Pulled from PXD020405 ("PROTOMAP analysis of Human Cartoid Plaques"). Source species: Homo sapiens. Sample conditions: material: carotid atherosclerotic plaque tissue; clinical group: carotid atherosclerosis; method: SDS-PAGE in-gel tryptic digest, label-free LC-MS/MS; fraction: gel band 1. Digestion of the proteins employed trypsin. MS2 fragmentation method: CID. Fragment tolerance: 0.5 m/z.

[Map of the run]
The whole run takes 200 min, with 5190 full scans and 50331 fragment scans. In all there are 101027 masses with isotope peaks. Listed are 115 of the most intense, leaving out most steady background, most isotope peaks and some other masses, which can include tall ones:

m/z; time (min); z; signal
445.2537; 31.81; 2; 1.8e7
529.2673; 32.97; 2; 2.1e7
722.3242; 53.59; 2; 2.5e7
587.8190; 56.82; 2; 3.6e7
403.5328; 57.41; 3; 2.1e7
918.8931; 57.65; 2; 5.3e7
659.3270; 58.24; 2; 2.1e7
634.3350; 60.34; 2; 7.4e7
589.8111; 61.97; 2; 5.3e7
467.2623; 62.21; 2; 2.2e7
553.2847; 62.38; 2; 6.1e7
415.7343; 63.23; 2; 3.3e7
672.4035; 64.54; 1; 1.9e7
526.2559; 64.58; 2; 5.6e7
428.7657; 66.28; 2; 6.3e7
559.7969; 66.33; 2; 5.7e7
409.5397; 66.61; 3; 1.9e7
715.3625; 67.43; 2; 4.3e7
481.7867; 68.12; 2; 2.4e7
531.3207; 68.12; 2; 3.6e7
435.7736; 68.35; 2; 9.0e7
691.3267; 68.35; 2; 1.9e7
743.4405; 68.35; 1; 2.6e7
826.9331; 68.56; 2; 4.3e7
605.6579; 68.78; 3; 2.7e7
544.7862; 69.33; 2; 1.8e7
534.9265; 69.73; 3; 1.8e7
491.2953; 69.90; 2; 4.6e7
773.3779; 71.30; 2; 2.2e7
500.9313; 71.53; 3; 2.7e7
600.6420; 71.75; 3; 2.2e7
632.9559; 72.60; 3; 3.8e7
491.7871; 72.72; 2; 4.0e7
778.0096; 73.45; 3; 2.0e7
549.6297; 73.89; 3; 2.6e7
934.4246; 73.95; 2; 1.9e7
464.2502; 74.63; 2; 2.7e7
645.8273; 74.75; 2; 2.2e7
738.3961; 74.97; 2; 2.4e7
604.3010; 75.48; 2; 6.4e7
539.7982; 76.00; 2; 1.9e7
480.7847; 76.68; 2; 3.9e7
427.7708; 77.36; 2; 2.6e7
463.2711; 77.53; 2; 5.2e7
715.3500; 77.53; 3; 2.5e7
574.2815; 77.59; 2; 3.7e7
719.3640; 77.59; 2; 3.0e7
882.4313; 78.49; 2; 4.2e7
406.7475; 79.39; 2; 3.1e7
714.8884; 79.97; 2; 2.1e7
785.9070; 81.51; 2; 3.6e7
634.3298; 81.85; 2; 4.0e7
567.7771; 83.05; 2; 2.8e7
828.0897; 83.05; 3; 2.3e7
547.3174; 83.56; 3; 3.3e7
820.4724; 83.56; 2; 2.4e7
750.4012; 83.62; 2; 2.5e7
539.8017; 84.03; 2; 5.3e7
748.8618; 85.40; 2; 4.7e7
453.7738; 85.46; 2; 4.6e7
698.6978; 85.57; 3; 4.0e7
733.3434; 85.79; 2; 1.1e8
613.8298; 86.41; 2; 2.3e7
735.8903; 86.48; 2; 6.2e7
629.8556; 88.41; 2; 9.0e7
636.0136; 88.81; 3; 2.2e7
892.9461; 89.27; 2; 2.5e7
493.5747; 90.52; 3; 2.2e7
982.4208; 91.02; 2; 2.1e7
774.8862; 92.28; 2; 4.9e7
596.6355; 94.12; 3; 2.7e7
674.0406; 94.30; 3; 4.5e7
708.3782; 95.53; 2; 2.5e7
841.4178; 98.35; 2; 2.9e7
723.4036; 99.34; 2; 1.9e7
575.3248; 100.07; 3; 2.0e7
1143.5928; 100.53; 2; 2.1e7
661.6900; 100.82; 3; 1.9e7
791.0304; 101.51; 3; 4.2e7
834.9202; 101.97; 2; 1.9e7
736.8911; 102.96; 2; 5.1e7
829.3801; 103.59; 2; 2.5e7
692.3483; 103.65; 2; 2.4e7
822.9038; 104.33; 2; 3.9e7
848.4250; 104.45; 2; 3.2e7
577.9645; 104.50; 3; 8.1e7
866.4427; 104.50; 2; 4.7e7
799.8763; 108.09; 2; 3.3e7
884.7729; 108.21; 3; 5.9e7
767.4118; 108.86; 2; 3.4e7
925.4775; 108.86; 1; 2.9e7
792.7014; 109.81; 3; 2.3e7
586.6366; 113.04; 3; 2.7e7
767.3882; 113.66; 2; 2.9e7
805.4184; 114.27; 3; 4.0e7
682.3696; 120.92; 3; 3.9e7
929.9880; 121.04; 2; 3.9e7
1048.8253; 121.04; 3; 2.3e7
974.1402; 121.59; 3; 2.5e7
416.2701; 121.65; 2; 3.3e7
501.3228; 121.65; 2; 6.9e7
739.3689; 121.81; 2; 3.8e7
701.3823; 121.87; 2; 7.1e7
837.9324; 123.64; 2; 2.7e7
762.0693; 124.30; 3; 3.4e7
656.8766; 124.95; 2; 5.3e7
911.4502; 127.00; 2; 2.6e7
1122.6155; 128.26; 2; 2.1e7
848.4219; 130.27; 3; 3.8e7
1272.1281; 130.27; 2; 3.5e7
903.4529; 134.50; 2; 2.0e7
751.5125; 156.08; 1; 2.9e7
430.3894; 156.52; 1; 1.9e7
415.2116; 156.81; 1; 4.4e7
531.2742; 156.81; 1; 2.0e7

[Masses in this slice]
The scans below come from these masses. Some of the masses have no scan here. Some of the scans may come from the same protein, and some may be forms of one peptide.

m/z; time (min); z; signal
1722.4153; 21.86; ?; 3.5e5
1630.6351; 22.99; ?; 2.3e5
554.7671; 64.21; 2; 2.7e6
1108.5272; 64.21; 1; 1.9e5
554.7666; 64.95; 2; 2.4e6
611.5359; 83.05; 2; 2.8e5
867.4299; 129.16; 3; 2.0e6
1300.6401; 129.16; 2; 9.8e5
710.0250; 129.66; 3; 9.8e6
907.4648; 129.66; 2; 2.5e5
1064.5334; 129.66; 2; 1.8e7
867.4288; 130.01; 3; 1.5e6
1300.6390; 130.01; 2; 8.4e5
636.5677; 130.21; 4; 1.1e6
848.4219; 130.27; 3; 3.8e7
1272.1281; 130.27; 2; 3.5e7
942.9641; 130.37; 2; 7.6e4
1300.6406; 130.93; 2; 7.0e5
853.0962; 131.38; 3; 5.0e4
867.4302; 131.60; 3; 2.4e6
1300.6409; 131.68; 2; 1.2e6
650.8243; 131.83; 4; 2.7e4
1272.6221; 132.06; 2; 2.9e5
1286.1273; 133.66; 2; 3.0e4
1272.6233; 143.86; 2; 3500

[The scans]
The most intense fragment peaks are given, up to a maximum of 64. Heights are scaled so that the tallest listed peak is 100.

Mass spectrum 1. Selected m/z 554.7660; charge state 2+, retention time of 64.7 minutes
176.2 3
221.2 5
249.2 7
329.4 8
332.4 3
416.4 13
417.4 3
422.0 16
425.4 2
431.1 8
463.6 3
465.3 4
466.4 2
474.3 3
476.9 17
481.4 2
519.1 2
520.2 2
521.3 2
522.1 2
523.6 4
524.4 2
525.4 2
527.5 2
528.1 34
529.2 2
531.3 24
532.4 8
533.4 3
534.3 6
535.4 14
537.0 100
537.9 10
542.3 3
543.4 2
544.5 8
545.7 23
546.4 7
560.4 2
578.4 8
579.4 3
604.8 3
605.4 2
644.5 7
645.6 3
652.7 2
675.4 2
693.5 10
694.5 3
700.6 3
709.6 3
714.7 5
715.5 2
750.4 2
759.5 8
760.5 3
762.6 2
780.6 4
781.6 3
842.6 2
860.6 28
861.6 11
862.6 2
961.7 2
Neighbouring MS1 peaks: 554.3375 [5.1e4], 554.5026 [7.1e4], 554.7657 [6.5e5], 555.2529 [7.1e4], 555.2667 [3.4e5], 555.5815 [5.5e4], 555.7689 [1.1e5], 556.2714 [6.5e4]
Rank 1: not identified

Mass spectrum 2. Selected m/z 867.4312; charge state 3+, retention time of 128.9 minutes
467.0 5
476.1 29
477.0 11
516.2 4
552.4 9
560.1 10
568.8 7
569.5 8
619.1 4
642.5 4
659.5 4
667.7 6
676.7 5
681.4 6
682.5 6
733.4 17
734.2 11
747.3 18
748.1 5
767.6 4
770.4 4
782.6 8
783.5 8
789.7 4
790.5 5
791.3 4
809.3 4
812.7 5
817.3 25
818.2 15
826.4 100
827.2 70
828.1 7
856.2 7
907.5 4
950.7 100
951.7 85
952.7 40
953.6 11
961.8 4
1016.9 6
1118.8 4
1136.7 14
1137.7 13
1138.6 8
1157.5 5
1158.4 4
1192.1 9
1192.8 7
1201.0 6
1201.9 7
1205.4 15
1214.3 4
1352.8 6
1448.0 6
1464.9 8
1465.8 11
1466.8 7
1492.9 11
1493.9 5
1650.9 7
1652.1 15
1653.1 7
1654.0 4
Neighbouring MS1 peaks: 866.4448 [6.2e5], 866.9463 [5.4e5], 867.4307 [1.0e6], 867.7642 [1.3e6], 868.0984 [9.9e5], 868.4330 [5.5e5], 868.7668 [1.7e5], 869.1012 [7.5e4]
Rank 1: TVSGNTVEYALTDLE[Carbamidomethyl]PATEYTLR (highly likely)
Fragment matches: y8 = 950.7 | b15 2+ = 826.4 | y8 2+ = 476.1 | b15-H2O 2+ or y14-NH3 2+ = 817.3 | y9 = 1136.7 | y9 13C = 1137.7 | y12 = 1465.8 | y4 = 552.4 | y6 = 782.6 | b14 = 1464.9 | y12 13C = 1466.8 | b15 = 1650.9 | y21 2+ = 1201.0 | y5 = 681.4 | b13 2+ = 676.7 | b7 = 659.5 | b12 2+ = 619.1 | b8-H2O = 770.4 | b7-NH3 = 642.5

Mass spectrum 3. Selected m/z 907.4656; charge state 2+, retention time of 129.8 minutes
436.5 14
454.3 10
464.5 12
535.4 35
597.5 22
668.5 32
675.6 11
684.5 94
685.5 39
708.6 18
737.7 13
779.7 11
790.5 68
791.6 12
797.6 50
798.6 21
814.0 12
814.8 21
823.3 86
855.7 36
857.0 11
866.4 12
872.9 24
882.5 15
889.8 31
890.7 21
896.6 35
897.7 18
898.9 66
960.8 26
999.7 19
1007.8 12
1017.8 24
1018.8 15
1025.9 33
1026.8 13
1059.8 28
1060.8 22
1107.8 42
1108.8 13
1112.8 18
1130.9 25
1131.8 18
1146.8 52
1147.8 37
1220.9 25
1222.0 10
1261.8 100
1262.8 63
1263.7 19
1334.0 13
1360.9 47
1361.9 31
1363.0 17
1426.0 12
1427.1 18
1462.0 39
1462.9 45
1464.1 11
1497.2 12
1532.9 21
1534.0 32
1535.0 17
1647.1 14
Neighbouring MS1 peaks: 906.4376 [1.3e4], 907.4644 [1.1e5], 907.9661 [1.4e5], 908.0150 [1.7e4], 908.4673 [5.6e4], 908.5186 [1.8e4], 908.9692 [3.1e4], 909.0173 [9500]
Rank 1: PAIATVDSYVISYTGEK (almost certain)
Fragment matches: y11 = 1261.8 | y6 = 684.5 | parent-H2O 2+ = 898.9 | y11 13C = 1262.8 | y10 = 1146.8 | y7 = 797.6 | y12 = 1360.9 | y6 13C = 685.5 | y13 = 1462.0 | y10 13C = 1147.8 | y8 = 896.6 | b7 = 668.5 | y12 13C = 1361.9 | y9 = 1059.8 | b11 = 1130.9 | b10 = 1017.8 | y5 = 597.5 | y9 13C = 1060.8 | y7 13C = 798.6 | y14 = 1532.9 | b10-H2O = 999.7 | b11-H2O = 1112.8 | y8 13C = 897.7 | b11 13C = 1131.8 | b10 13C = 1018.8 | b5-H2O = 436.5 | b8-H2O = 737.7 | b5 = 454.3

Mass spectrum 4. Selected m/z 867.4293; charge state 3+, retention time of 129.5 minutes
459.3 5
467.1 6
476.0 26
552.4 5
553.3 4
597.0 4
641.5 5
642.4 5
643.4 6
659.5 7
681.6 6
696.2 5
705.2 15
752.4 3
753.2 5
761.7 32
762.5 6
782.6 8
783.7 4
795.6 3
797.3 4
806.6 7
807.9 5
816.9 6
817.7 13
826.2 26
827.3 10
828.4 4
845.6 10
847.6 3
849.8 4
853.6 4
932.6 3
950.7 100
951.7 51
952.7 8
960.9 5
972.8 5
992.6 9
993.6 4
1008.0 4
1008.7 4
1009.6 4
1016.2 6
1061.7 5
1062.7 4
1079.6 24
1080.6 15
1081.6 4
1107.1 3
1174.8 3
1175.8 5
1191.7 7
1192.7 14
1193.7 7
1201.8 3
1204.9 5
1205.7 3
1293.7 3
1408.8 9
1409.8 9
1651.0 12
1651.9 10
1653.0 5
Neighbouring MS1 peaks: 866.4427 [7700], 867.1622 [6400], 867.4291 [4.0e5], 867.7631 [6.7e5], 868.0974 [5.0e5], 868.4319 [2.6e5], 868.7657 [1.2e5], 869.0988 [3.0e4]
Same precursor as scan 2. A modification may sit on another residue here, which would move the fragments between the two sites. Recurring here: that scan's b7, b15, b15 2+, y4, y5, y6, y8 and y8 2+.
Rank 1: TVSGNTVE[Carbamidomethyl]YALTDLEPATEYTLR (more likely than not)
Fragment matches: y8 = 950.7 | y8 13C = 951.7 | y13 2+ or b14 2+ = 761.7 | b15 2+ = 826.2 | y8 2+ = 476.0 | b10 or y9 = 1079.6 | y12 2+ or b13 2+ = 705.2 | y10 or b11 = 1192.7 | b15 = 1651.0 | b8 = 845.6 | b15 13C = 1651.9 | y12 or b13 = 1408.8 | y6 = 782.6 | b7 = 659.5 | y5 = 681.6 | b19-H2O 2+ = 1016.2 | b7-H2O = 641.5 | b5 = 459.3 | y4 = 552.4 | y7 = 853.6 | b9 = 1008.7 | y6 13C = 783.7 | y8-H2O = 932.6 | b12 = 1293.7

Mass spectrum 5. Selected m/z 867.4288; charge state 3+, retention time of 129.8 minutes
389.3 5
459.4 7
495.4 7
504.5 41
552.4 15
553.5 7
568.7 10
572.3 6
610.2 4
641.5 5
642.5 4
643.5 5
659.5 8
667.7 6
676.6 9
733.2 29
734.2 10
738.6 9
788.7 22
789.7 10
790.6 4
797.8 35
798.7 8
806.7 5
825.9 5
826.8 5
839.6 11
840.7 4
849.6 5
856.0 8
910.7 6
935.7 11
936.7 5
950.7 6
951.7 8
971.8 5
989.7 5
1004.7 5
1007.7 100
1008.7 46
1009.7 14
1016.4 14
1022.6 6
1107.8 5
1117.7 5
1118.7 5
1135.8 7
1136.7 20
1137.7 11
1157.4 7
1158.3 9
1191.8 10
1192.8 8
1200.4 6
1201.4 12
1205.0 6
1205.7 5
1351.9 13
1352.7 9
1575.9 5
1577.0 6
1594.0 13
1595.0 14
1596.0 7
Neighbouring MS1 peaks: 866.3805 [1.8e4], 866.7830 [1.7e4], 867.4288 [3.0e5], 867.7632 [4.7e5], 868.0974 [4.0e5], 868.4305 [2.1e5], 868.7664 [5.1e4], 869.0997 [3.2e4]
Same precursor as scan 2. A modification may sit on another residue here, which would move the fragments between the two sites. Shared peaks include scan 2's b7, b13 2+, y4 and y9.
Rank 1: TVSGNTVEYALTDLEPATE[Carbamidomethyl]YTLR (highly likely)
Fragment matches: y8 = 1007.7 | y8 13C = 1008.7 | y8 2+ = 504.5 | b15 2+ = 797.8 | b14 2+ = 733.2 | b15-H2O 2+ or b8 = 788.7 | y9 = 1136.7 | y4 = 552.4 | b15 13C = 1595.0 | b19-H2O 2+ = 1016.4 | b15 = 1594.0 | b13 = 1351.9 | y9 13C = 1137.7 | y6 = 839.6 | y21-H2O 2+ = 1191.8 | b11 2+ = 568.7 | b13 13C = 1352.7 | b13 2+ = 676.6 | y5 = 738.6 | b7 = 659.5 | b9 = 951.7 | b11 = 1135.8 | b5 = 459.4 | y4 13C = 553.5 | b13-H2O 2+ = 667.7 | b10 = 1022.6 | y7 = 910.7 | b11-H2O = 1117.7 | b15-H2O = 1575.9 | y16 2+ = 971.8 | b10-H2O = 1004.7 | y3 = 389.3 | y14 2+ = 825.9 | y8-H2O = 989.7 | b7-H2O = 641.5 | y6 13C = 840.7 | b12-H2O 2+ = 610.2

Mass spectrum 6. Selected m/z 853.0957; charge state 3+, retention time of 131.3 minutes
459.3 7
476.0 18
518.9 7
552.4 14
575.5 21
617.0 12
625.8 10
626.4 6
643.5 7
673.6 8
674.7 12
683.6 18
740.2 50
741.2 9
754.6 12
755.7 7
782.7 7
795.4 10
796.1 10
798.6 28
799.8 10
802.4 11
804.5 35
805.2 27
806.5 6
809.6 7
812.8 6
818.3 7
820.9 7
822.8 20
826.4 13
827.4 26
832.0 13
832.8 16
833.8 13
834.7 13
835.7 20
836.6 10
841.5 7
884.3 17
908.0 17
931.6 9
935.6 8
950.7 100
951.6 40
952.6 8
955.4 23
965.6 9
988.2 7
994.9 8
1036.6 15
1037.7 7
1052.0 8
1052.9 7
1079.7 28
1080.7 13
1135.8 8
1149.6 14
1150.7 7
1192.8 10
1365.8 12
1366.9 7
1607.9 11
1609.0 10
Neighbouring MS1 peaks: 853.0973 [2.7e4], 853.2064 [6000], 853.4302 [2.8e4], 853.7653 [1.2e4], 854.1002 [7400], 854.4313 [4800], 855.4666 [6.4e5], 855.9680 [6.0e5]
Against scan 2, this peptide measures about 43.01 Da lighter. The peaks in common include scan 2's y4, y6, y8 and y8 2+. Shifted by that mass, divided by the ion's charge: that scan's b15 to 1607.9, b15 2+ to 804.5.
Rank 1: TVSGNTVE[Methyl]YALTDLEPATEYTLR (more likely than not)
Fragment matches: y8 = 950.7 | b14 2+ = 740.2 | y8 13C = 951.6 | b15 2+ = 804.5 | y9 = 1079.7 | b11 2+ = 575.5 | b13 2+ = 683.6 | y8 2+ = 476.0 | b10 = 1036.6 | b11 = 1149.6 | y4 = 552.4 | y9 13C = 1080.7 | b12-H2O 2+ = 617.0 | b13 = 1365.8 | b13-H2O 2+ = 674.7 | b8 = 802.4 | b15 = 1607.9 | b12 2+ = 625.8 | y10 = 1192.8 | b15 13C = 1609.0 | b9 = 965.6 | b13 13C = 1366.9 | b10 13C = 1037.7 | y6 = 782.7 | b11 13C = 1150.7 | b5 = 459.3 | b10 2+ = 518.9

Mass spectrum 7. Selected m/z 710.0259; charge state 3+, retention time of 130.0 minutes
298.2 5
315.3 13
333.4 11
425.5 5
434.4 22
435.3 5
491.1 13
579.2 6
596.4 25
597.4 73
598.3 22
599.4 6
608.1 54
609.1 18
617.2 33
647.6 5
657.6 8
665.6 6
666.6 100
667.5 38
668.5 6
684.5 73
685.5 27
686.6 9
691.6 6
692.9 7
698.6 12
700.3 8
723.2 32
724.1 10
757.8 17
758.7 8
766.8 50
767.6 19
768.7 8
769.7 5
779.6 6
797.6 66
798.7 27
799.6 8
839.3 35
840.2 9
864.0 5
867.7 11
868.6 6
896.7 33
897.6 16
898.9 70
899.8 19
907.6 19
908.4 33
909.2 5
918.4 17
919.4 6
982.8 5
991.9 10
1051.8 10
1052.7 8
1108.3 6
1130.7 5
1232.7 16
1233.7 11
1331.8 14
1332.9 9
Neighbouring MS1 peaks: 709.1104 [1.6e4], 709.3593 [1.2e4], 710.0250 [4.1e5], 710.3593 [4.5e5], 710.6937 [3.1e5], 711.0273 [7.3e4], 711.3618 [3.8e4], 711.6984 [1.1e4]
Against scan 3, this peptide measures about 314.14 Da heavier. The two peak together, so the shorter may have broken off the longer in the ion source. The peaks in common include scan 3's y5, y6, y7 and y8. Shifted by that mass: that scan's b10 to 1331.8 (b12 here).
Rank 1: WQPAIATVDSYVISYTGEK (almost certain)
Fragment matches: b12 2+ = 666.6 | y6 = 684.5 | y5 = 597.4 | b16 2+ = 898.9 | y7 = 797.6 | b11-H2O 2+ = 608.1 | b14 2+ = 766.8 | b15-H2O 2+ = 839.3 | y8 = 896.7 | b11 2+ = 617.2 | b13 2+ = 723.2 | y7 13C = 798.7 | y6 13C = 685.5 | b5 = 596.4 | y4 = 434.4 | y5 13C = 598.3 | y17 2+ = 907.6 | y8 13C = 897.6 | b11 = 1232.7 | b12 = 1331.8 | b2 or y3-H2O = 315.3 | y3 = 333.4 | b11 13C = 1233.7 | b8 = 867.7 | b18 2+ = 991.9 | b12 13C = 1332.9 | b12-H2O 2+ = 657.6 | b8 13C = 868.6 | y7-H2O = 779.6 | y4 13C = 435.3 | b2-NH3 = 298.2

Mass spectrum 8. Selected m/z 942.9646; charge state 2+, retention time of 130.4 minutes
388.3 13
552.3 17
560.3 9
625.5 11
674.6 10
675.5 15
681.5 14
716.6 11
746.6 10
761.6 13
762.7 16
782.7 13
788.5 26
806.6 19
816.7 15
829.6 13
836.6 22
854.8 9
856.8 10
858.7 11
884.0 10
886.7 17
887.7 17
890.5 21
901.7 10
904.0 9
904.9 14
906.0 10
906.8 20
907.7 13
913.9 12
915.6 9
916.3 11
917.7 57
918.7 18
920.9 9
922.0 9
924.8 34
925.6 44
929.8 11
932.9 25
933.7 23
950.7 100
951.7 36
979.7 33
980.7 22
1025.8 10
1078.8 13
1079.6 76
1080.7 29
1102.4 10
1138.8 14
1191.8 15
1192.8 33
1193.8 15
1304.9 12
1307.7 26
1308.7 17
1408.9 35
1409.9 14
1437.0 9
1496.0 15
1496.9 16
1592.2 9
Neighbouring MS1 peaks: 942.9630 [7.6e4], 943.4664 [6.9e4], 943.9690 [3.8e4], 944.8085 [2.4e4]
Rank 1: EYALTDLEPATEYTLR (almost certain)
Fragment matches: y8 = 950.7 | y9 = 1079.6 | b8-H2O = 917.7 | y8 13C = 951.7 | y12 = 1408.9 | y10 = 1192.8 | y9 13C = 1080.7 | b7-H2O = 788.5 | y11 = 1307.7 | y7-NH3 = 836.6 | b7 = 806.6 | b8-H2O 13C = 918.7 | y11 13C = 1308.7 | b13 = 1496.9 | b6-H2O = 675.5 | y10 13C = 1193.8 | y12 13C = 1409.9 | y5 = 681.5 | y13 2+ = 761.6

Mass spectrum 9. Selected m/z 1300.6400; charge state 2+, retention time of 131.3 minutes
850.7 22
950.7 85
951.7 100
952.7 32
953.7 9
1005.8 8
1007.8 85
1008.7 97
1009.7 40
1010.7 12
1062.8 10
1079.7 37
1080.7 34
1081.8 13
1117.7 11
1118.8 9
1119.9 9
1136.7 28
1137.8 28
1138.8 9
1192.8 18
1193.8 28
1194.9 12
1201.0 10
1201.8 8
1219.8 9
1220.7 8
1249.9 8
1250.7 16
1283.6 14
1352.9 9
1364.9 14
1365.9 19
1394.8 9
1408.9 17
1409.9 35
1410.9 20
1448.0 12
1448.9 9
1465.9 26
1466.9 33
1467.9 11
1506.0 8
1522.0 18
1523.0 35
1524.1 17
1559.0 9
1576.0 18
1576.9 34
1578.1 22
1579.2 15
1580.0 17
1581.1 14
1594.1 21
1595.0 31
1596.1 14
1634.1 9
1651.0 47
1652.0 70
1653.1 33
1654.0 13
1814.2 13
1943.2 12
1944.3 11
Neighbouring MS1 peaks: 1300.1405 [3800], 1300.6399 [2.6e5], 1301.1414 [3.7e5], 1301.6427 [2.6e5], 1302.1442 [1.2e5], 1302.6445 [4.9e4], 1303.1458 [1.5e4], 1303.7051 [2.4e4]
Rank 1: no confident match

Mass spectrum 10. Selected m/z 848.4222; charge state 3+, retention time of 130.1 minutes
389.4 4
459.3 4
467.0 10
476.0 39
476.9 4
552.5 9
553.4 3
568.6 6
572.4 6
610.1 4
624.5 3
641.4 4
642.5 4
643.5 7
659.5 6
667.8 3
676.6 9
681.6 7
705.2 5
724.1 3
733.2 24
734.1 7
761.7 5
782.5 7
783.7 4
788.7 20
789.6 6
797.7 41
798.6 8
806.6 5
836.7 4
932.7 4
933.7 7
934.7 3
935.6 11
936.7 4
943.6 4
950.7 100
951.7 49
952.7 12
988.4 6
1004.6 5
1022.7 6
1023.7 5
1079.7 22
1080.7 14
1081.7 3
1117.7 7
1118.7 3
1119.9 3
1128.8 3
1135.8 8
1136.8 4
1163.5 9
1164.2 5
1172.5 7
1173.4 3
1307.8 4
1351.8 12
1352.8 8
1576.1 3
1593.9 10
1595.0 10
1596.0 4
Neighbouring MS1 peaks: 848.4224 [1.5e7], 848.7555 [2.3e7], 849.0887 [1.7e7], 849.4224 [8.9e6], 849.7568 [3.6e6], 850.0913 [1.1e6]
Compared with scan 5, the neutral mass is about 57.02 Da lighter. Shared peaks include that scan's b11 2+, b13, b13 2+, b14 2+, b15, b15 2+, y3 and y4. Moved by the same mass, divided by the ion's charge: scan 5's y5 to 681.6, y6 to 782.5, y8 to 950.7, y8 2+ to 476.0, y9 to 1079.7.
Rank 1: TVSGNTVEYALTDLEPATEYTLR (almost certain)
Fragment matches: y8 = 950.7 | b15 2+ = 797.7 | y8 2+ = 476.0 | b14 2+ = 733.2 | y9 = 1079.7 | y9 13C = 1080.7 | b13 = 1351.8 | b15 13C = 1595.0 | b15 = 1593.9 | y4 = 552.5 | y21-H2O 2+ = 1163.5 | b13 2+ = 676.6 | b13 13C = 1352.8 | b11 = 1135.8 | y6 = 782.5 | y5 = 681.6 | b11-H2O = 1117.7 | y21 2+ = 1172.5 | b10 = 1022.7 | b7 = 659.5 | b11 2+ = 568.6 | y13 2+ = 761.7 | y12 2+ = 705.2 | b10-H2O = 1004.6 | b10 13C = 1023.7 | b5 = 459.3 | b11 13C = 1136.8 | y6 13C = 783.7 | b12-H2O 2+ = 610.1 | b7-NH3 = 642.5 | y3 = 389.4 | y11 = 1307.8 | b7-H2O = 641.4 | y4 13C = 553.4 | b14-H2O 2+ = 724.1

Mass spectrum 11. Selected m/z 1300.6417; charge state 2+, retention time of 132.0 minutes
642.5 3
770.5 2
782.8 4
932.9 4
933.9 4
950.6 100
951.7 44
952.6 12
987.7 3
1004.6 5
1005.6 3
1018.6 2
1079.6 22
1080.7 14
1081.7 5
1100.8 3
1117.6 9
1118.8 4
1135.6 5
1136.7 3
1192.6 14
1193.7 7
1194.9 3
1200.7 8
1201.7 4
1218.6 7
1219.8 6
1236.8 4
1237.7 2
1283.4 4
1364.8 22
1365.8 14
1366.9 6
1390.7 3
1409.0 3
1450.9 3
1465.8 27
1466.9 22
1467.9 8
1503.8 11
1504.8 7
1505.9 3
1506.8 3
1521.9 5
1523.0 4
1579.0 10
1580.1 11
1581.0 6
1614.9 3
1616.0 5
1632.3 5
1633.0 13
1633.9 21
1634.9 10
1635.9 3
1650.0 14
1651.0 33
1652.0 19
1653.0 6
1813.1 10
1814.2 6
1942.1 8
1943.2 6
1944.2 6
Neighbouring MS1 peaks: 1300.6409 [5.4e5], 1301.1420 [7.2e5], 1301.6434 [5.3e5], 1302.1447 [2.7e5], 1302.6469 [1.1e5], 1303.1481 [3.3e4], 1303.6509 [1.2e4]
Same neutral mass as scan 2, in a different charge state, but 3 min later. A modification may sit on another residue here, which would move the fragments between the two sites. Recurring here: scan 2's b15, y8, y12 and y21 2+.
Rank 1: TVSGNTVEYALTD[Carbamidomethyl]LEPATEYTLR (highly likely)
Fragment matches: y8 = 950.6 | b15 = 1651.0 | y12 = 1465.8 | y11 = 1364.8 | y9 = 1079.6 | y12 13C = 1466.9 | b15-NH3 = 1633.9 | b15 13C = 1652.0 | y10 = 1192.6 | y14 = 1650.0 | y11 13C = 1365.8 | y9 13C = 1080.7 | y14-NH3 or b15-H2O = 1633.0 | y13 13C = 1580.1 | b14-H2O = 1503.8 | b15-NH3 13C = 1634.9 | y15 = 1813.1 | y13 = 1579.0 | b11-H2O = 1117.6 | y21 2+ = 1200.7 | y16 = 1942.1 | y10 13C = 1193.7 | y15 13C = 1814.2 | y16 13C = 1943.2 | b14 = 1521.9 | b10-H2O = 1004.6 | b11 = 1135.6 | b14 13C = 1523.0 | b12 = 1236.8 | b13-H2O = 1390.7 | b7-NH3 = 642.5 | b11 13C = 1136.7 | b8-H2O = 770.5 | b12 13C = 1237.7

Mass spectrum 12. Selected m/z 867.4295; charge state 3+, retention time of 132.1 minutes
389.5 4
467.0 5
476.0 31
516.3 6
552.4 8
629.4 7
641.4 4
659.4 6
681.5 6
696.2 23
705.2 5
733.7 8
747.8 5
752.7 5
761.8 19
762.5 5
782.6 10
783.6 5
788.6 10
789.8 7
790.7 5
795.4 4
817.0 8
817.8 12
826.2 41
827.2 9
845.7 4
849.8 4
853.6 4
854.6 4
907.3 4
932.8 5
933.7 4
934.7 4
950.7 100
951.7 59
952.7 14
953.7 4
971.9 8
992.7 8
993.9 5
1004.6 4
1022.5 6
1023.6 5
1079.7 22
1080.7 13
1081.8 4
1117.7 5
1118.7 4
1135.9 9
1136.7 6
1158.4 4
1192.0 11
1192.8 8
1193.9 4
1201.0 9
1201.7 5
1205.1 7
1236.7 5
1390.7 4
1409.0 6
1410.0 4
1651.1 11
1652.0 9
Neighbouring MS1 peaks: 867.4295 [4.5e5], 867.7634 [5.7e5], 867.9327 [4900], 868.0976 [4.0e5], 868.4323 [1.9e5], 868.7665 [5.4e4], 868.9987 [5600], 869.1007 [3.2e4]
The same precursor as scan 5, but 2 min later. A modification may sit on another residue here, which would move the fragments between the two sites. Shared peaks include scan 5's b7, b11, y3 and y4.
Rank 1: TVSGNTVEYALTD[Carbamidomethyl]LEPATEYTLR (highly likely)
Fragment matches: y8 = 950.7 | y8 2+ = 476.0 | b13-H2O 2+ = 696.2 | y9 = 1079.7 | b14 2+ = 761.8 | y9 13C = 1080.7 | y21-H2O 2+ = 1192.0 | b15 = 1651.1 | y6 = 782.6 | b8 = 788.6 | y21 2+ = 1201.0 | b15 13C = 1652.0 | b11 = 1135.9 | y12 2+ = 733.7 | y4 = 552.4 | y5 = 681.5 | b7 = 659.4 | b13 = 1409.0 | b11 13C = 1136.7 | y8-H2O = 932.8 | b13 2+ = 705.2 | b14-H2O 2+ = 752.7 | b11-H2O = 1117.7 | y6 13C = 783.6 | b11-H2O 13C = 1118.7 | y7 = 853.6 | b10-H2O = 1004.6 | b13 13C = 1410.0 | y3 = 389.5 | y15 2+ = 907.3 | b7-H2O = 641.4

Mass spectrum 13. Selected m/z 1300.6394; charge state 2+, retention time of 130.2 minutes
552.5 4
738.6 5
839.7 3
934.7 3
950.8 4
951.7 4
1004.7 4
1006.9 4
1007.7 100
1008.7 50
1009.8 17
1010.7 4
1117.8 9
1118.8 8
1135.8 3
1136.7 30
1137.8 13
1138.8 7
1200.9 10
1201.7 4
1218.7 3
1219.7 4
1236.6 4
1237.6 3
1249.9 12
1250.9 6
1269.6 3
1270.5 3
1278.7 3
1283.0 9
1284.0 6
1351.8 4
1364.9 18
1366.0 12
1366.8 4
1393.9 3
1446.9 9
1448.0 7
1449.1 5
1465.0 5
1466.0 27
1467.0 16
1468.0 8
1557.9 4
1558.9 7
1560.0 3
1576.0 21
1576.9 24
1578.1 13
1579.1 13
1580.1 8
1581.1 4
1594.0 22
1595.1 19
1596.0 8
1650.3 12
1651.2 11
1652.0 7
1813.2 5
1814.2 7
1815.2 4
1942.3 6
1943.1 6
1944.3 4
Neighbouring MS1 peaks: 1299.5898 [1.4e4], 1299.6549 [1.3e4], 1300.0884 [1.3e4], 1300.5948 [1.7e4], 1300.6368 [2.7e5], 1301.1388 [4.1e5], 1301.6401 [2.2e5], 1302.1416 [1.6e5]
The same neutral mass as scan 5, in a different charge state and at about the same time. The peaks in common include that scan's b11, b13, b15, y4, y5, y6, y8 and y9.
Rank 1: TVSGNTVEYALTDLEPATE[Carbamidomethyl]YTLR (highly likely)
Fragment matches: y8 = 1007.7 | y8 13C = 1008.7 | y9 = 1136.7 | y12 = 1466.0 | b15-NH3 = 1576.9 | b15 = 1594.0 | b15-H2O = 1576.0 | b15 13C = 1595.1 | y11 = 1364.9 | y12 13C = 1467.0 | y9 13C = 1137.8 | b15-NH3 13C = 1578.1 | y10 = 1249.9 | y11 13C = 1366.0 | y21 2+ = 1200.9 | b14-H2O = 1446.9 | b11-H2O = 1117.8 | y15 13C = 1814.2 | y10 13C = 1250.9 | y15 = 1813.2 | b14 = 1465.0 | y5 = 738.6 | b12-NH3 = 1219.7 | b13 = 1351.8 | b9 = 951.7 | y4 = 552.5 | b10-H2O = 1004.7 | y6 = 839.7 | b9-NH3 = 934.7 | b12-H2O = 1218.7 | b11 = 1135.8

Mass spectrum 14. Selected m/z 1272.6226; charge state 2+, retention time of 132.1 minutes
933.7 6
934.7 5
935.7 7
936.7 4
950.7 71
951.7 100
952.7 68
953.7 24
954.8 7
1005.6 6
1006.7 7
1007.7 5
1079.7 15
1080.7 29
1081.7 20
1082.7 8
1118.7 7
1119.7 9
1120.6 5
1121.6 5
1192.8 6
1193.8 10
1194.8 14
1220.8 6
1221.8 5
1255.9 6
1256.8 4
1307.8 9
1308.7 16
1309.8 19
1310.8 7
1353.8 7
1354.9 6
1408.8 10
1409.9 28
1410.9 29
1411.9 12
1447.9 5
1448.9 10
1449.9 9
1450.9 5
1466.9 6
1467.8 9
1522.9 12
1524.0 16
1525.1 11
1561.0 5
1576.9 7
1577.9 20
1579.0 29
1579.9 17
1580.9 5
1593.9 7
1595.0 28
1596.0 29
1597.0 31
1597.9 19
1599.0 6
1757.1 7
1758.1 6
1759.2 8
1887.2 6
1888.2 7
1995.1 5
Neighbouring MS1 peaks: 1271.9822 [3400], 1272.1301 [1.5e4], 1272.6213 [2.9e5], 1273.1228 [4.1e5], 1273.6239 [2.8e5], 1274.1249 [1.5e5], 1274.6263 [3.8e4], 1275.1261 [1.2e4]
Rank 1: TVSGN[Deamidated]TVEYALTDLEPATEYTLR (about even)
Fragment matches: y8 = 950.7 | b15 13C = 1596.0 | b15 = 1595.0 | b15-NH3 = 1577.9 | y9 = 1079.7 | b14-NH3 = 1448.9 | y12 = 1408.8 | y11 = 1307.8 | b11-NH3 = 1119.7 | b14-NH3 13C = 1449.9 | b9-NH3 = 935.7 | b10-NH3 = 1006.7 | b11-H2O = 1118.7 | b15-H2O = 1576.9 | y10 = 1192.8 | b12-NH3 = 1220.8 | b10-H2O = 1005.6 | y8-NH3 = 933.7 | b11-NH3 13C = 1120.6 | b10-NH3 13C = 1007.7 | b12-NH3 13C = 1221.8 | b14-H2O = 1447.9 | b9-NH3 13C = 936.7

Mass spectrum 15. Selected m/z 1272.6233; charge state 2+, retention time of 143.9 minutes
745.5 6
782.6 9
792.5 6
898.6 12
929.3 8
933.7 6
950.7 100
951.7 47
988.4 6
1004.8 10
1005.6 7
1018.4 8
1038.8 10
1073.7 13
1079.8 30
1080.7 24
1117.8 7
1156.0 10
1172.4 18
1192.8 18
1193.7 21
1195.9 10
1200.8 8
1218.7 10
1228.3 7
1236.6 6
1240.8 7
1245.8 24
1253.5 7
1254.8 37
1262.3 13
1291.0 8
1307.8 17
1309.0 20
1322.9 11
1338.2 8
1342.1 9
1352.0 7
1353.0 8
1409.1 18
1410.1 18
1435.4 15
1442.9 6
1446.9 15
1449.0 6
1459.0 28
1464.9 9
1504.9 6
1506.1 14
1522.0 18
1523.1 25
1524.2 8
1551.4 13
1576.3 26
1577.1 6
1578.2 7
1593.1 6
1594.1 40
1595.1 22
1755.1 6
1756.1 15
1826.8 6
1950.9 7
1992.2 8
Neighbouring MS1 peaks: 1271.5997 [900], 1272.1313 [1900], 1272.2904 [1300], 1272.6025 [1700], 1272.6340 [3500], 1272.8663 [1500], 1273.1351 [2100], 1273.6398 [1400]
Rank 1: TVSGNTVEYALTDLEPATEYTLR at M+1 (less likely); or TVSGN[Deamidated]TVEYALTDLEPATEYTLR (less likely)
Fragment matches, taking the likeliest candidate: y8 = 950.7 | b15 = 1594.1 | y9 = 1079.8 | y9 13C = 1080.7 | b15 13C = 1595.1 | y12 13C = 1410.1 | y10 = 1192.8 | y13 = 1522.0 | y21 2+ = 1172.4 | y12 = 1409.1 | y11 = 1307.8 | b14-H2O = 1446.9 | y15 = 1756.1 | b10-H2O = 1004.8 | b14 = 1464.9 | y6 = 782.6 | b19 = 1992.2 | b11-H2O = 1117.8 | b13 = 1352.0 | y14 = 1593.1 | y13-NH3 = 1504.9

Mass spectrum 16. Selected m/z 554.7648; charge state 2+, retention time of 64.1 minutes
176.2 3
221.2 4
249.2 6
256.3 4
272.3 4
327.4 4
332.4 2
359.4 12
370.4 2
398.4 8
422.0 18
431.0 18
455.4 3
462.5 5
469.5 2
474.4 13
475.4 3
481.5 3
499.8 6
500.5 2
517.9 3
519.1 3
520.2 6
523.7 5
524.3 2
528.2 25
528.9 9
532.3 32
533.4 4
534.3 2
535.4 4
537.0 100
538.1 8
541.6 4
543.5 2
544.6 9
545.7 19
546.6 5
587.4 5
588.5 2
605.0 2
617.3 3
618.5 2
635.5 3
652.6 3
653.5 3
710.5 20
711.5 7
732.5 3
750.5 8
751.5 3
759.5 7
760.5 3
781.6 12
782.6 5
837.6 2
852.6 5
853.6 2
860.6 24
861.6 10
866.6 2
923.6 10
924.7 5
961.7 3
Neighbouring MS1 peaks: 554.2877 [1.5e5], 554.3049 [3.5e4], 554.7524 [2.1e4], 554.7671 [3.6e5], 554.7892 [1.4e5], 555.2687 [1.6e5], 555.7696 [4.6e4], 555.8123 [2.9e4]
Rank 1: FTTD[Carbamidomethyl]LDSPR (highly likely)
Fragment matches: y7 = 860.6 | parent-H2O 2+ = 545.7 | y7-H2O 2+ = 422.0 | y7 2+ = 431.0 | y4 = 474.4 | y3 = 359.4 | y7 13C = 861.6 | b6 = 750.5 | y6 = 759.5 | b2 = 249.2 | y5 = 587.4 | a2 = 221.2 | y2 = 272.3 | b5 = 635.5 | y8 = 961.7 | b6 13C = 751.5 | y6 13C = 760.5 | y4 13C = 475.4 | b6-H2O = 732.5 | b7 = 837.6 | y5 13C = 588.5 | b3-H2O = 332.4

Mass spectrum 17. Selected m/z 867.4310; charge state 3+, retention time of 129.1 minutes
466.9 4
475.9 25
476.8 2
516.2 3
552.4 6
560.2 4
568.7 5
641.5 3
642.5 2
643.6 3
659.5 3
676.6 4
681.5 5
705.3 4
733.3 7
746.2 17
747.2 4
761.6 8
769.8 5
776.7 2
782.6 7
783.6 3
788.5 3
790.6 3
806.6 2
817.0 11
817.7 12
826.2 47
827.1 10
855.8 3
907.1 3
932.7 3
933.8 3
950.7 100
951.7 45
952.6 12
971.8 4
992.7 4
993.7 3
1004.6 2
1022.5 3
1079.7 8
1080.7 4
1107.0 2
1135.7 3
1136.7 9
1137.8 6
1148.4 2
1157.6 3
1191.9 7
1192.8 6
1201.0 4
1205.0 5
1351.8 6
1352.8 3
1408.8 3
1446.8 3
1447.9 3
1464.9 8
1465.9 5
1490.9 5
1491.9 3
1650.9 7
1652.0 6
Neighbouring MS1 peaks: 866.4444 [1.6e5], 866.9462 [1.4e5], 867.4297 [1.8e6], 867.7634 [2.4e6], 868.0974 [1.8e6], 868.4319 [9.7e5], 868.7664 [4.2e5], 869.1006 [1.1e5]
Same precursor as scan 2 and at about the same time. Recurring here: that scan's b15, b15 2+, y4, y5, y6, y8, y8 2+ and y9.
Rank 1: TVSGNTVEYALTDLE[Carbamidomethyl]PATEYTLR (more likely than not); or TVSGNTVEYALTD[Carbamidomethyl]LEPATEYTLR (less likely)
The peaks do not settle the modification site.
Fragment matches, taking the likeliest candidate: y8 = 950.7 | b15 2+ = 826.2 | y8 2+ = 475.9 | y9 = 1136.7 | b14 = 1464.9 | b15 = 1650.9 | y6 = 782.6 | y4 = 552.4 | b15 13C = 1652.0 | y9 13C = 1137.8 | b13 = 1351.8 | y5 = 681.5 | y16 2+ = 971.8 | b13 2+ = 676.6 | b8 = 788.5 | b7 = 659.5 | b14-H2O = 1446.8 | b13 13C = 1352.8 | y15 2+ = 907.1 | b11 = 1135.7 | y6 13C = 783.6 | b7-H2O = 641.5 | b10-H2O = 1004.6

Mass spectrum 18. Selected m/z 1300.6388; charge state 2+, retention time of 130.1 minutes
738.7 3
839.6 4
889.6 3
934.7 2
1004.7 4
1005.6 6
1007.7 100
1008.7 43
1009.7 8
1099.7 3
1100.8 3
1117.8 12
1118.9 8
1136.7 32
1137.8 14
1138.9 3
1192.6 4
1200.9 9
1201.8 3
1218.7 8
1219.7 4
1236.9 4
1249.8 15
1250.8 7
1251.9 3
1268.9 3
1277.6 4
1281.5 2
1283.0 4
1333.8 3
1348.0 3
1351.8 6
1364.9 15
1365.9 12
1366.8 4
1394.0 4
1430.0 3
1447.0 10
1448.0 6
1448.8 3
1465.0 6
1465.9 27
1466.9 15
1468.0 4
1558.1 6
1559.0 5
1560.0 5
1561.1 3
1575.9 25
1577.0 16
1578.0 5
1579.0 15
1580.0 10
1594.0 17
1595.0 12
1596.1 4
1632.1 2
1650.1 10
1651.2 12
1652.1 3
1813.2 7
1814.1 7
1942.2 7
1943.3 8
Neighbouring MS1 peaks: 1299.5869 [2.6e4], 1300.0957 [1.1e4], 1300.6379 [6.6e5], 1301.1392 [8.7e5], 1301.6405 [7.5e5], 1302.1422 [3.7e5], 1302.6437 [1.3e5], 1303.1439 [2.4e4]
Same precursor as scan 13 and at about the same time. Shared peaks include that scan's y6, y8, y9, y10, y11, y12, y15 and y21 2+.
Rank 1: TVSGNTVEYALTDLEPATE[Carbamidomethyl]YTLR (more likely than not)
Fragment matches: y8 = 1007.7 | y8 13C = 1008.7 | y9 = 1136.7 | y12 = 1465.9 | b15-H2O = 1575.9 | b15 = 1594.0 | b15-H2O 13C = 1577.0 | y13 = 1579.0 | y10 = 1249.8 | y11 = 1364.9 | y12 13C = 1466.9 | y9 13C = 1137.8 | b15 13C = 1595.0 | y14 13C = 1651.2 | y11 13C = 1365.9 | b11-H2O = 1117.8 | y14 = 1650.1 | y13 13C = 1580.0 | b14-H2O = 1447.0 | y21 2+ = 1200.9 | b12-H2O = 1218.7 | b11-H2O 13C = 1118.9 | y16 13C = 1943.3 | y10 13C = 1250.8 | y15 = 1813.2 | y15 13C = 1814.1 | y16 = 1942.2 | b10-NH3 = 1005.6 | b14 = 1465.0 | b13 = 1351.8 | b10-H2O = 1004.7 | y6 = 839.6 | b12 = 1236.9 | y5 = 738.7 | b13-H2O = 1333.8 | b9-NH3 = 934.7 | y14-H2O = 1632.1

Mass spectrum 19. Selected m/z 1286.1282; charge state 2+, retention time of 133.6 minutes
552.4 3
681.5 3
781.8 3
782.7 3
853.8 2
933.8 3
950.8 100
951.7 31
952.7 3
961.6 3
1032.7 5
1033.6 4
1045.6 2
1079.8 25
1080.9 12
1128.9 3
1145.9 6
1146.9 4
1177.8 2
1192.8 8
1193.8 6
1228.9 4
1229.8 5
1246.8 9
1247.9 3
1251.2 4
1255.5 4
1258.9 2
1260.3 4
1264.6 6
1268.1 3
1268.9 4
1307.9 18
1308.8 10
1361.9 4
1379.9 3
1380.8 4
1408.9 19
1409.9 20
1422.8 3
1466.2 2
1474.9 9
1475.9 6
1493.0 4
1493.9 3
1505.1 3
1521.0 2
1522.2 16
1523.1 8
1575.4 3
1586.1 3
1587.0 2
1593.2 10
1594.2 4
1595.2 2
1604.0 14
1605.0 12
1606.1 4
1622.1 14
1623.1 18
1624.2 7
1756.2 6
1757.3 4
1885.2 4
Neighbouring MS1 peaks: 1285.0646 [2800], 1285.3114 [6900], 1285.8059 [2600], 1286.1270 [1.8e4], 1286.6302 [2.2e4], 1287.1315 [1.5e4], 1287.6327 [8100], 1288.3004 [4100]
Relative to scan 10, the neutral mass is about 28.00 Da heavier. Shared peaks include that scan's y4, y5, y8, y9 and y11. Shifted by that mass: that scan's b13 to 1379.9, b15 to 1622.1.
Rank 1: [Formyl]-TVSGNTVEYALTDLEPATEYTLR (about even)
Fragment matches: y8 = 950.8 | y8 13C = 951.7 | y9 = 1079.8 | y12 13C = 1409.9 | y12 = 1408.9 | y11 = 1307.9 | y13 = 1522.2 | b15-H2O = 1604.0 | b15 = 1622.1 | y9 13C = 1080.9 | y14 = 1593.2 | y11 13C = 1308.8 | b12-H2O = 1246.8 | b14-H2O = 1474.9 | y10 = 1192.8 | y13 13C = 1523.1 | b11-H2O = 1145.9 | y15 = 1756.2 | b12 = 1264.6 | y10 13C = 1193.8 | b10-H2O = 1032.7 | y16 = 1885.2 | b14 = 1493.0 | y15 13C = 1757.3 | y14 13C = 1594.2 | b13-H2O = 1361.9 | y13-NH3 = 1505.1 | b13 = 1379.9 | y4 = 552.4 | y20 2+ = 1128.9 | y8-NH3 = 933.8 | y5 = 681.5 | b14 13C = 1493.9 | b9-H2O = 961.6 | y7 = 853.8

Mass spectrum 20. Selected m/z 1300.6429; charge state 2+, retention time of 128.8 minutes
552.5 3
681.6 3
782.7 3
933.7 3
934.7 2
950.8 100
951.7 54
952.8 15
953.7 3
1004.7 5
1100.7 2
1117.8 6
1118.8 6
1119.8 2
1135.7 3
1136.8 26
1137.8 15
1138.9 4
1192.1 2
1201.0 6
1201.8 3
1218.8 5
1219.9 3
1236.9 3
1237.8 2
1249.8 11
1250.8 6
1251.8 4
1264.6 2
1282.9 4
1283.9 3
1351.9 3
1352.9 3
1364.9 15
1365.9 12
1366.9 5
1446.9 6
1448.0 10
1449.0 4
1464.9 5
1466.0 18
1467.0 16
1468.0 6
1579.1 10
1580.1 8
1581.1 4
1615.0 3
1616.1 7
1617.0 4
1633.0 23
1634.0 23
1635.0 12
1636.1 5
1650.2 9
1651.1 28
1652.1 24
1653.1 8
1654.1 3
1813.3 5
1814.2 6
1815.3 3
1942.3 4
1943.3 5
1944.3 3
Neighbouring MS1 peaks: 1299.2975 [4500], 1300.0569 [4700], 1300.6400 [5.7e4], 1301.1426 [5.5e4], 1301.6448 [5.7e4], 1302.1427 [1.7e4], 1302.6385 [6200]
Same neutral mass as scan 2, in a different charge state and at about the same time. Shared peaks include scan 2's b15, y4, y5, y6, y8, y9, y12 and y21 2+.
Rank 1: TVSGNTVEYALTDLE[Carbamidomethyl]PATEYTLR (highly likely)
Fragment matches: y8 = 950.8 | b15 = 1651.1 | y9 = 1136.8 | b15 13C = 1652.1 | b15-H2O or y14-NH3 = 1633.0 | y12 = 1466.0 | y12 13C = 1467.0 | y11 = 1364.9 | y9 13C = 1137.8 | y11 13C = 1365.9 | y10 = 1249.8 | y13 = 1579.1 | y12-H2O or b14-NH3 = 1448.0 | y14 = 1650.2 | y13 13C = 1580.1 | b11-H2O = 1117.8 | y10 13C = 1250.8 | b14-H2O = 1446.9 | y21 2+ = 1201.0 | b10-H2O = 1004.7 | y16 13C = 1943.3 | b12-H2O = 1218.8 | b14 = 1464.9 | y16 = 1942.3 | y6 = 782.7 | y5 = 681.6 | b13 = 1351.9 | b12 = 1236.9 | y4 = 552.5 | b13 13C = 1352.9 | b11 = 1135.7 | b12 13C = 1237.8

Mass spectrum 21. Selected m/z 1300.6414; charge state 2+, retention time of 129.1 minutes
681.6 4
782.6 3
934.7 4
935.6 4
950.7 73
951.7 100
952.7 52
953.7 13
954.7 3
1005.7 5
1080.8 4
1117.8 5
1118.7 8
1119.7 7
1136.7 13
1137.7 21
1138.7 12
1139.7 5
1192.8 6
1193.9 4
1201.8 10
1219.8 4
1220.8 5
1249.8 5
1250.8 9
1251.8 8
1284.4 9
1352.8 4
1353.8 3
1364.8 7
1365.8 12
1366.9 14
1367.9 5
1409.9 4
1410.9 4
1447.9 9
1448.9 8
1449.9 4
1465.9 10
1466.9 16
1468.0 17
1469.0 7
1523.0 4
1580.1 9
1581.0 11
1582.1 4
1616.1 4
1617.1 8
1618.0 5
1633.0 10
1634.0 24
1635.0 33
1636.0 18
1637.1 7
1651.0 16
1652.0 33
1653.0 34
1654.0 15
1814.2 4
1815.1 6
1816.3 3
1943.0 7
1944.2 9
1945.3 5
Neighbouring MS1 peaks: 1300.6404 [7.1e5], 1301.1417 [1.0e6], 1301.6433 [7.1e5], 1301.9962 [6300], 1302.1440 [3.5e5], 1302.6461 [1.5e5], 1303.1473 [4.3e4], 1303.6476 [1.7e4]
Rank 1: TVSGNTVEYALTDLE[Carbamidomethyl]PATEYTLR (about even)
Fragment matches: b9 = 951.7 | y8 = 950.7 | b9 13C = 952.7 | b15-NH3 = 1634.0 | b15 = 1651.0 | y9 = 1136.7 | y12 = 1465.9 | y14-NH3 or b15-H2O = 1633.0 | b14-NH3 or y12-H2O = 1447.9 | b11-NH3 or y9-H2O = 1118.7 | y11 = 1364.8 | b10-NH3 = 1005.7 | b11-H2O = 1117.8 | y10 = 1249.8 | b12-NH3 = 1219.8 | b9-NH3 = 934.7 | y5 = 681.6 | y6 = 782.6

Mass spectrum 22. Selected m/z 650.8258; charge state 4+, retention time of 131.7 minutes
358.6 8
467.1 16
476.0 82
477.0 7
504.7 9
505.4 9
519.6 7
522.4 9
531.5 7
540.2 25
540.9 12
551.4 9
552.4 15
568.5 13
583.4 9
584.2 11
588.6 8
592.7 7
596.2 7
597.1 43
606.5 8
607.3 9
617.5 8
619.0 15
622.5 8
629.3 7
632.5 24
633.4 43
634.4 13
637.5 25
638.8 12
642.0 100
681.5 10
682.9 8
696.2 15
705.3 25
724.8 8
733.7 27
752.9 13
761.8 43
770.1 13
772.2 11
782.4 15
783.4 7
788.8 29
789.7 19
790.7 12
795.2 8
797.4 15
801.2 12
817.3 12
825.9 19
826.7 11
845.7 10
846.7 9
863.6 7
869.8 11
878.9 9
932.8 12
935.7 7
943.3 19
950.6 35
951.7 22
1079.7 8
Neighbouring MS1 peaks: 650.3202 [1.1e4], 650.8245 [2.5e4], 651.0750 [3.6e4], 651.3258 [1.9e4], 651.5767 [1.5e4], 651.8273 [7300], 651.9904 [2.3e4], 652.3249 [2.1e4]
The same neutral mass as scan 2, in a different charge state, but 3 min later. A modification may sit on another residue here, which would move the fragments between the two sites. The peaks in common include that scan's b12 2+, y4, y5, y6, y8 and y8 2+.
Rank 1: TVSGNTVEYALTD[Carbamidomethyl]LEPATEYTLR (about even); or [Carbamidomethyl]-TVSGNTVEYALTDLEPATEYTLR (less likely)
The peaks do not settle the modification site.
Fragment matches, taking the likeliest candidate: y8 2+ = 476.0 | b14 2+ = 761.8 | y10 2+ = 597.1 | y8 = 950.6 | y12 2+ = 733.7 | b13 2+ = 705.3 | y14 2+ or b15 2+ = 825.9 | b12 2+ = 619.0 | y6 = 782.4 | y4 = 552.4 | b11 2+ = 568.5 | y5 = 681.5 | y9 = 1079.7 | y11 2+ = 682.9 | y6 13C = 783.4

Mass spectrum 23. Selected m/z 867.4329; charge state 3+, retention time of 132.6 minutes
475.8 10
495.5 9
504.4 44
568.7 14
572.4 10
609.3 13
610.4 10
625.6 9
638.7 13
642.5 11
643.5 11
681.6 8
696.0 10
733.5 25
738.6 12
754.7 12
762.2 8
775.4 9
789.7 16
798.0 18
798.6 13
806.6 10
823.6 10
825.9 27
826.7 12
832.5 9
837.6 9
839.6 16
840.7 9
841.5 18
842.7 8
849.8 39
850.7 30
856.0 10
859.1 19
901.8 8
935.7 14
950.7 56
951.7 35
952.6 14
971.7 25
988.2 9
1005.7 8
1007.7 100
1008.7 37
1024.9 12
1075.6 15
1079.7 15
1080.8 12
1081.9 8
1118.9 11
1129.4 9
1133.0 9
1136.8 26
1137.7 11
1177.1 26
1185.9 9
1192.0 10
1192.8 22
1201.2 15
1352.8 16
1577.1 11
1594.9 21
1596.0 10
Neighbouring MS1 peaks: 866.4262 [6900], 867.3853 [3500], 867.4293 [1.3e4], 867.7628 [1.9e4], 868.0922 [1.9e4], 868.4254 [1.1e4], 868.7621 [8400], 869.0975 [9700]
Rank 1: TVSGNTVEYALTDLEPATE[Carbamidomethyl]YTLR (less likely)
Fragment matches: y8 = 1007.7 | y8 2+ = 504.4 | y8 13C = 1008.7 | y14 2+ = 825.9 | y9 = 1136.8 | y16 2+ = 971.7 | y6 = 839.6 | b11 2+ = 568.7 | y5 = 738.6 | y9 13C = 1137.7 | b7-NH3 = 642.5 | y6 13C = 840.7 | y10 2+ = 625.6

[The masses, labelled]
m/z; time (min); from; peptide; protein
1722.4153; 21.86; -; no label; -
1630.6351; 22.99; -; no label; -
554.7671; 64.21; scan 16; FTTD[Carbamidomethyl]LDSPR; TNC
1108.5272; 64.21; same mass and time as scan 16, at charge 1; FTTD[Carbamidomethyl]LDSPR; TNC
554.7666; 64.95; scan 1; no label; -
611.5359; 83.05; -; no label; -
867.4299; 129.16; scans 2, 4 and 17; TVSGNTVEYALTDLE[Carbamidomethyl]PATEYTLR; TNC
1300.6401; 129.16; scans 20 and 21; TVSGNTVEYALTDLE[Carbamidomethyl]PATEYTLR; TNC
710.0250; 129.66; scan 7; WQPAIATVDSYVISYTGEK; TNC
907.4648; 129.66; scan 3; PAIATVDSYVISYTGEK; TNC
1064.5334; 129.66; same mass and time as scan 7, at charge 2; WQPAIATVDSYVISYTGEK; TNC
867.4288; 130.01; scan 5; TVSGNTVEYALTDLEPATE[Carbamidomethyl]YTLR; TNC
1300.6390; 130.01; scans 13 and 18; TVSGNTVEYALTDLEPATE[Carbamidomethyl]YTLR; TNC
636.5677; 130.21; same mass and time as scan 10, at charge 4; TVSGNTVEYALTDLEPATEYTLR; TNC
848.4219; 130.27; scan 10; TVSGNTVEYALTDLEPATEYTLR; TNC
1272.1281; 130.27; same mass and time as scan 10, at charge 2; TVSGNTVEYALTDLEPATEYTLR; TNC
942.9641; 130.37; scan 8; EYALTDLEPATEYTLR; TNC
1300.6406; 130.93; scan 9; no label; -
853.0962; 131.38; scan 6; TVSGNTVE[Methyl]YALTDLEPATEYTLR (uncertain); TNC, if the peptide is right
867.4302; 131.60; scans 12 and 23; TVSGNTVEYALTD[Carbamidomethyl]LEPATEYTLR; TNC
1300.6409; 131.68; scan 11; TVSGNTVEYALTD[Carbamidomethyl]LEPATEYTLR; TNC
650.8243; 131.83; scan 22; TVSGNTVEYALTD[Carbamidomethyl]LEPATEYTLR (uncertain); TNC, if the peptide is right
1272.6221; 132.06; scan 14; TVSGN[Deamidated]TVEYALTDLEPATEYTLR (only a guess); TNC, if the peptide is right
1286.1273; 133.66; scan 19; [Formyl]-TVSGNTVEYALTDLEPATEYTLR (uncertain); TNC, if the peptide is right
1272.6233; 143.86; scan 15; TVSGNTVEYALTDLEPATEYTLR at M+1 (only a guess); TNC, if the peptide is right

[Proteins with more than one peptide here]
- Scans 2, 3, 5, 7, 8, 10, 11, 12, 13, 16, 17 and 20: 5 peptides of Tenascin (TNC, P24821). These scans cover residues 1819-1837, 1844-1866 and 1883-1891 of its 2201 residues. Scans 4, 6, 14, 15, 18, 19, 21, 22 and 23 may belong here too.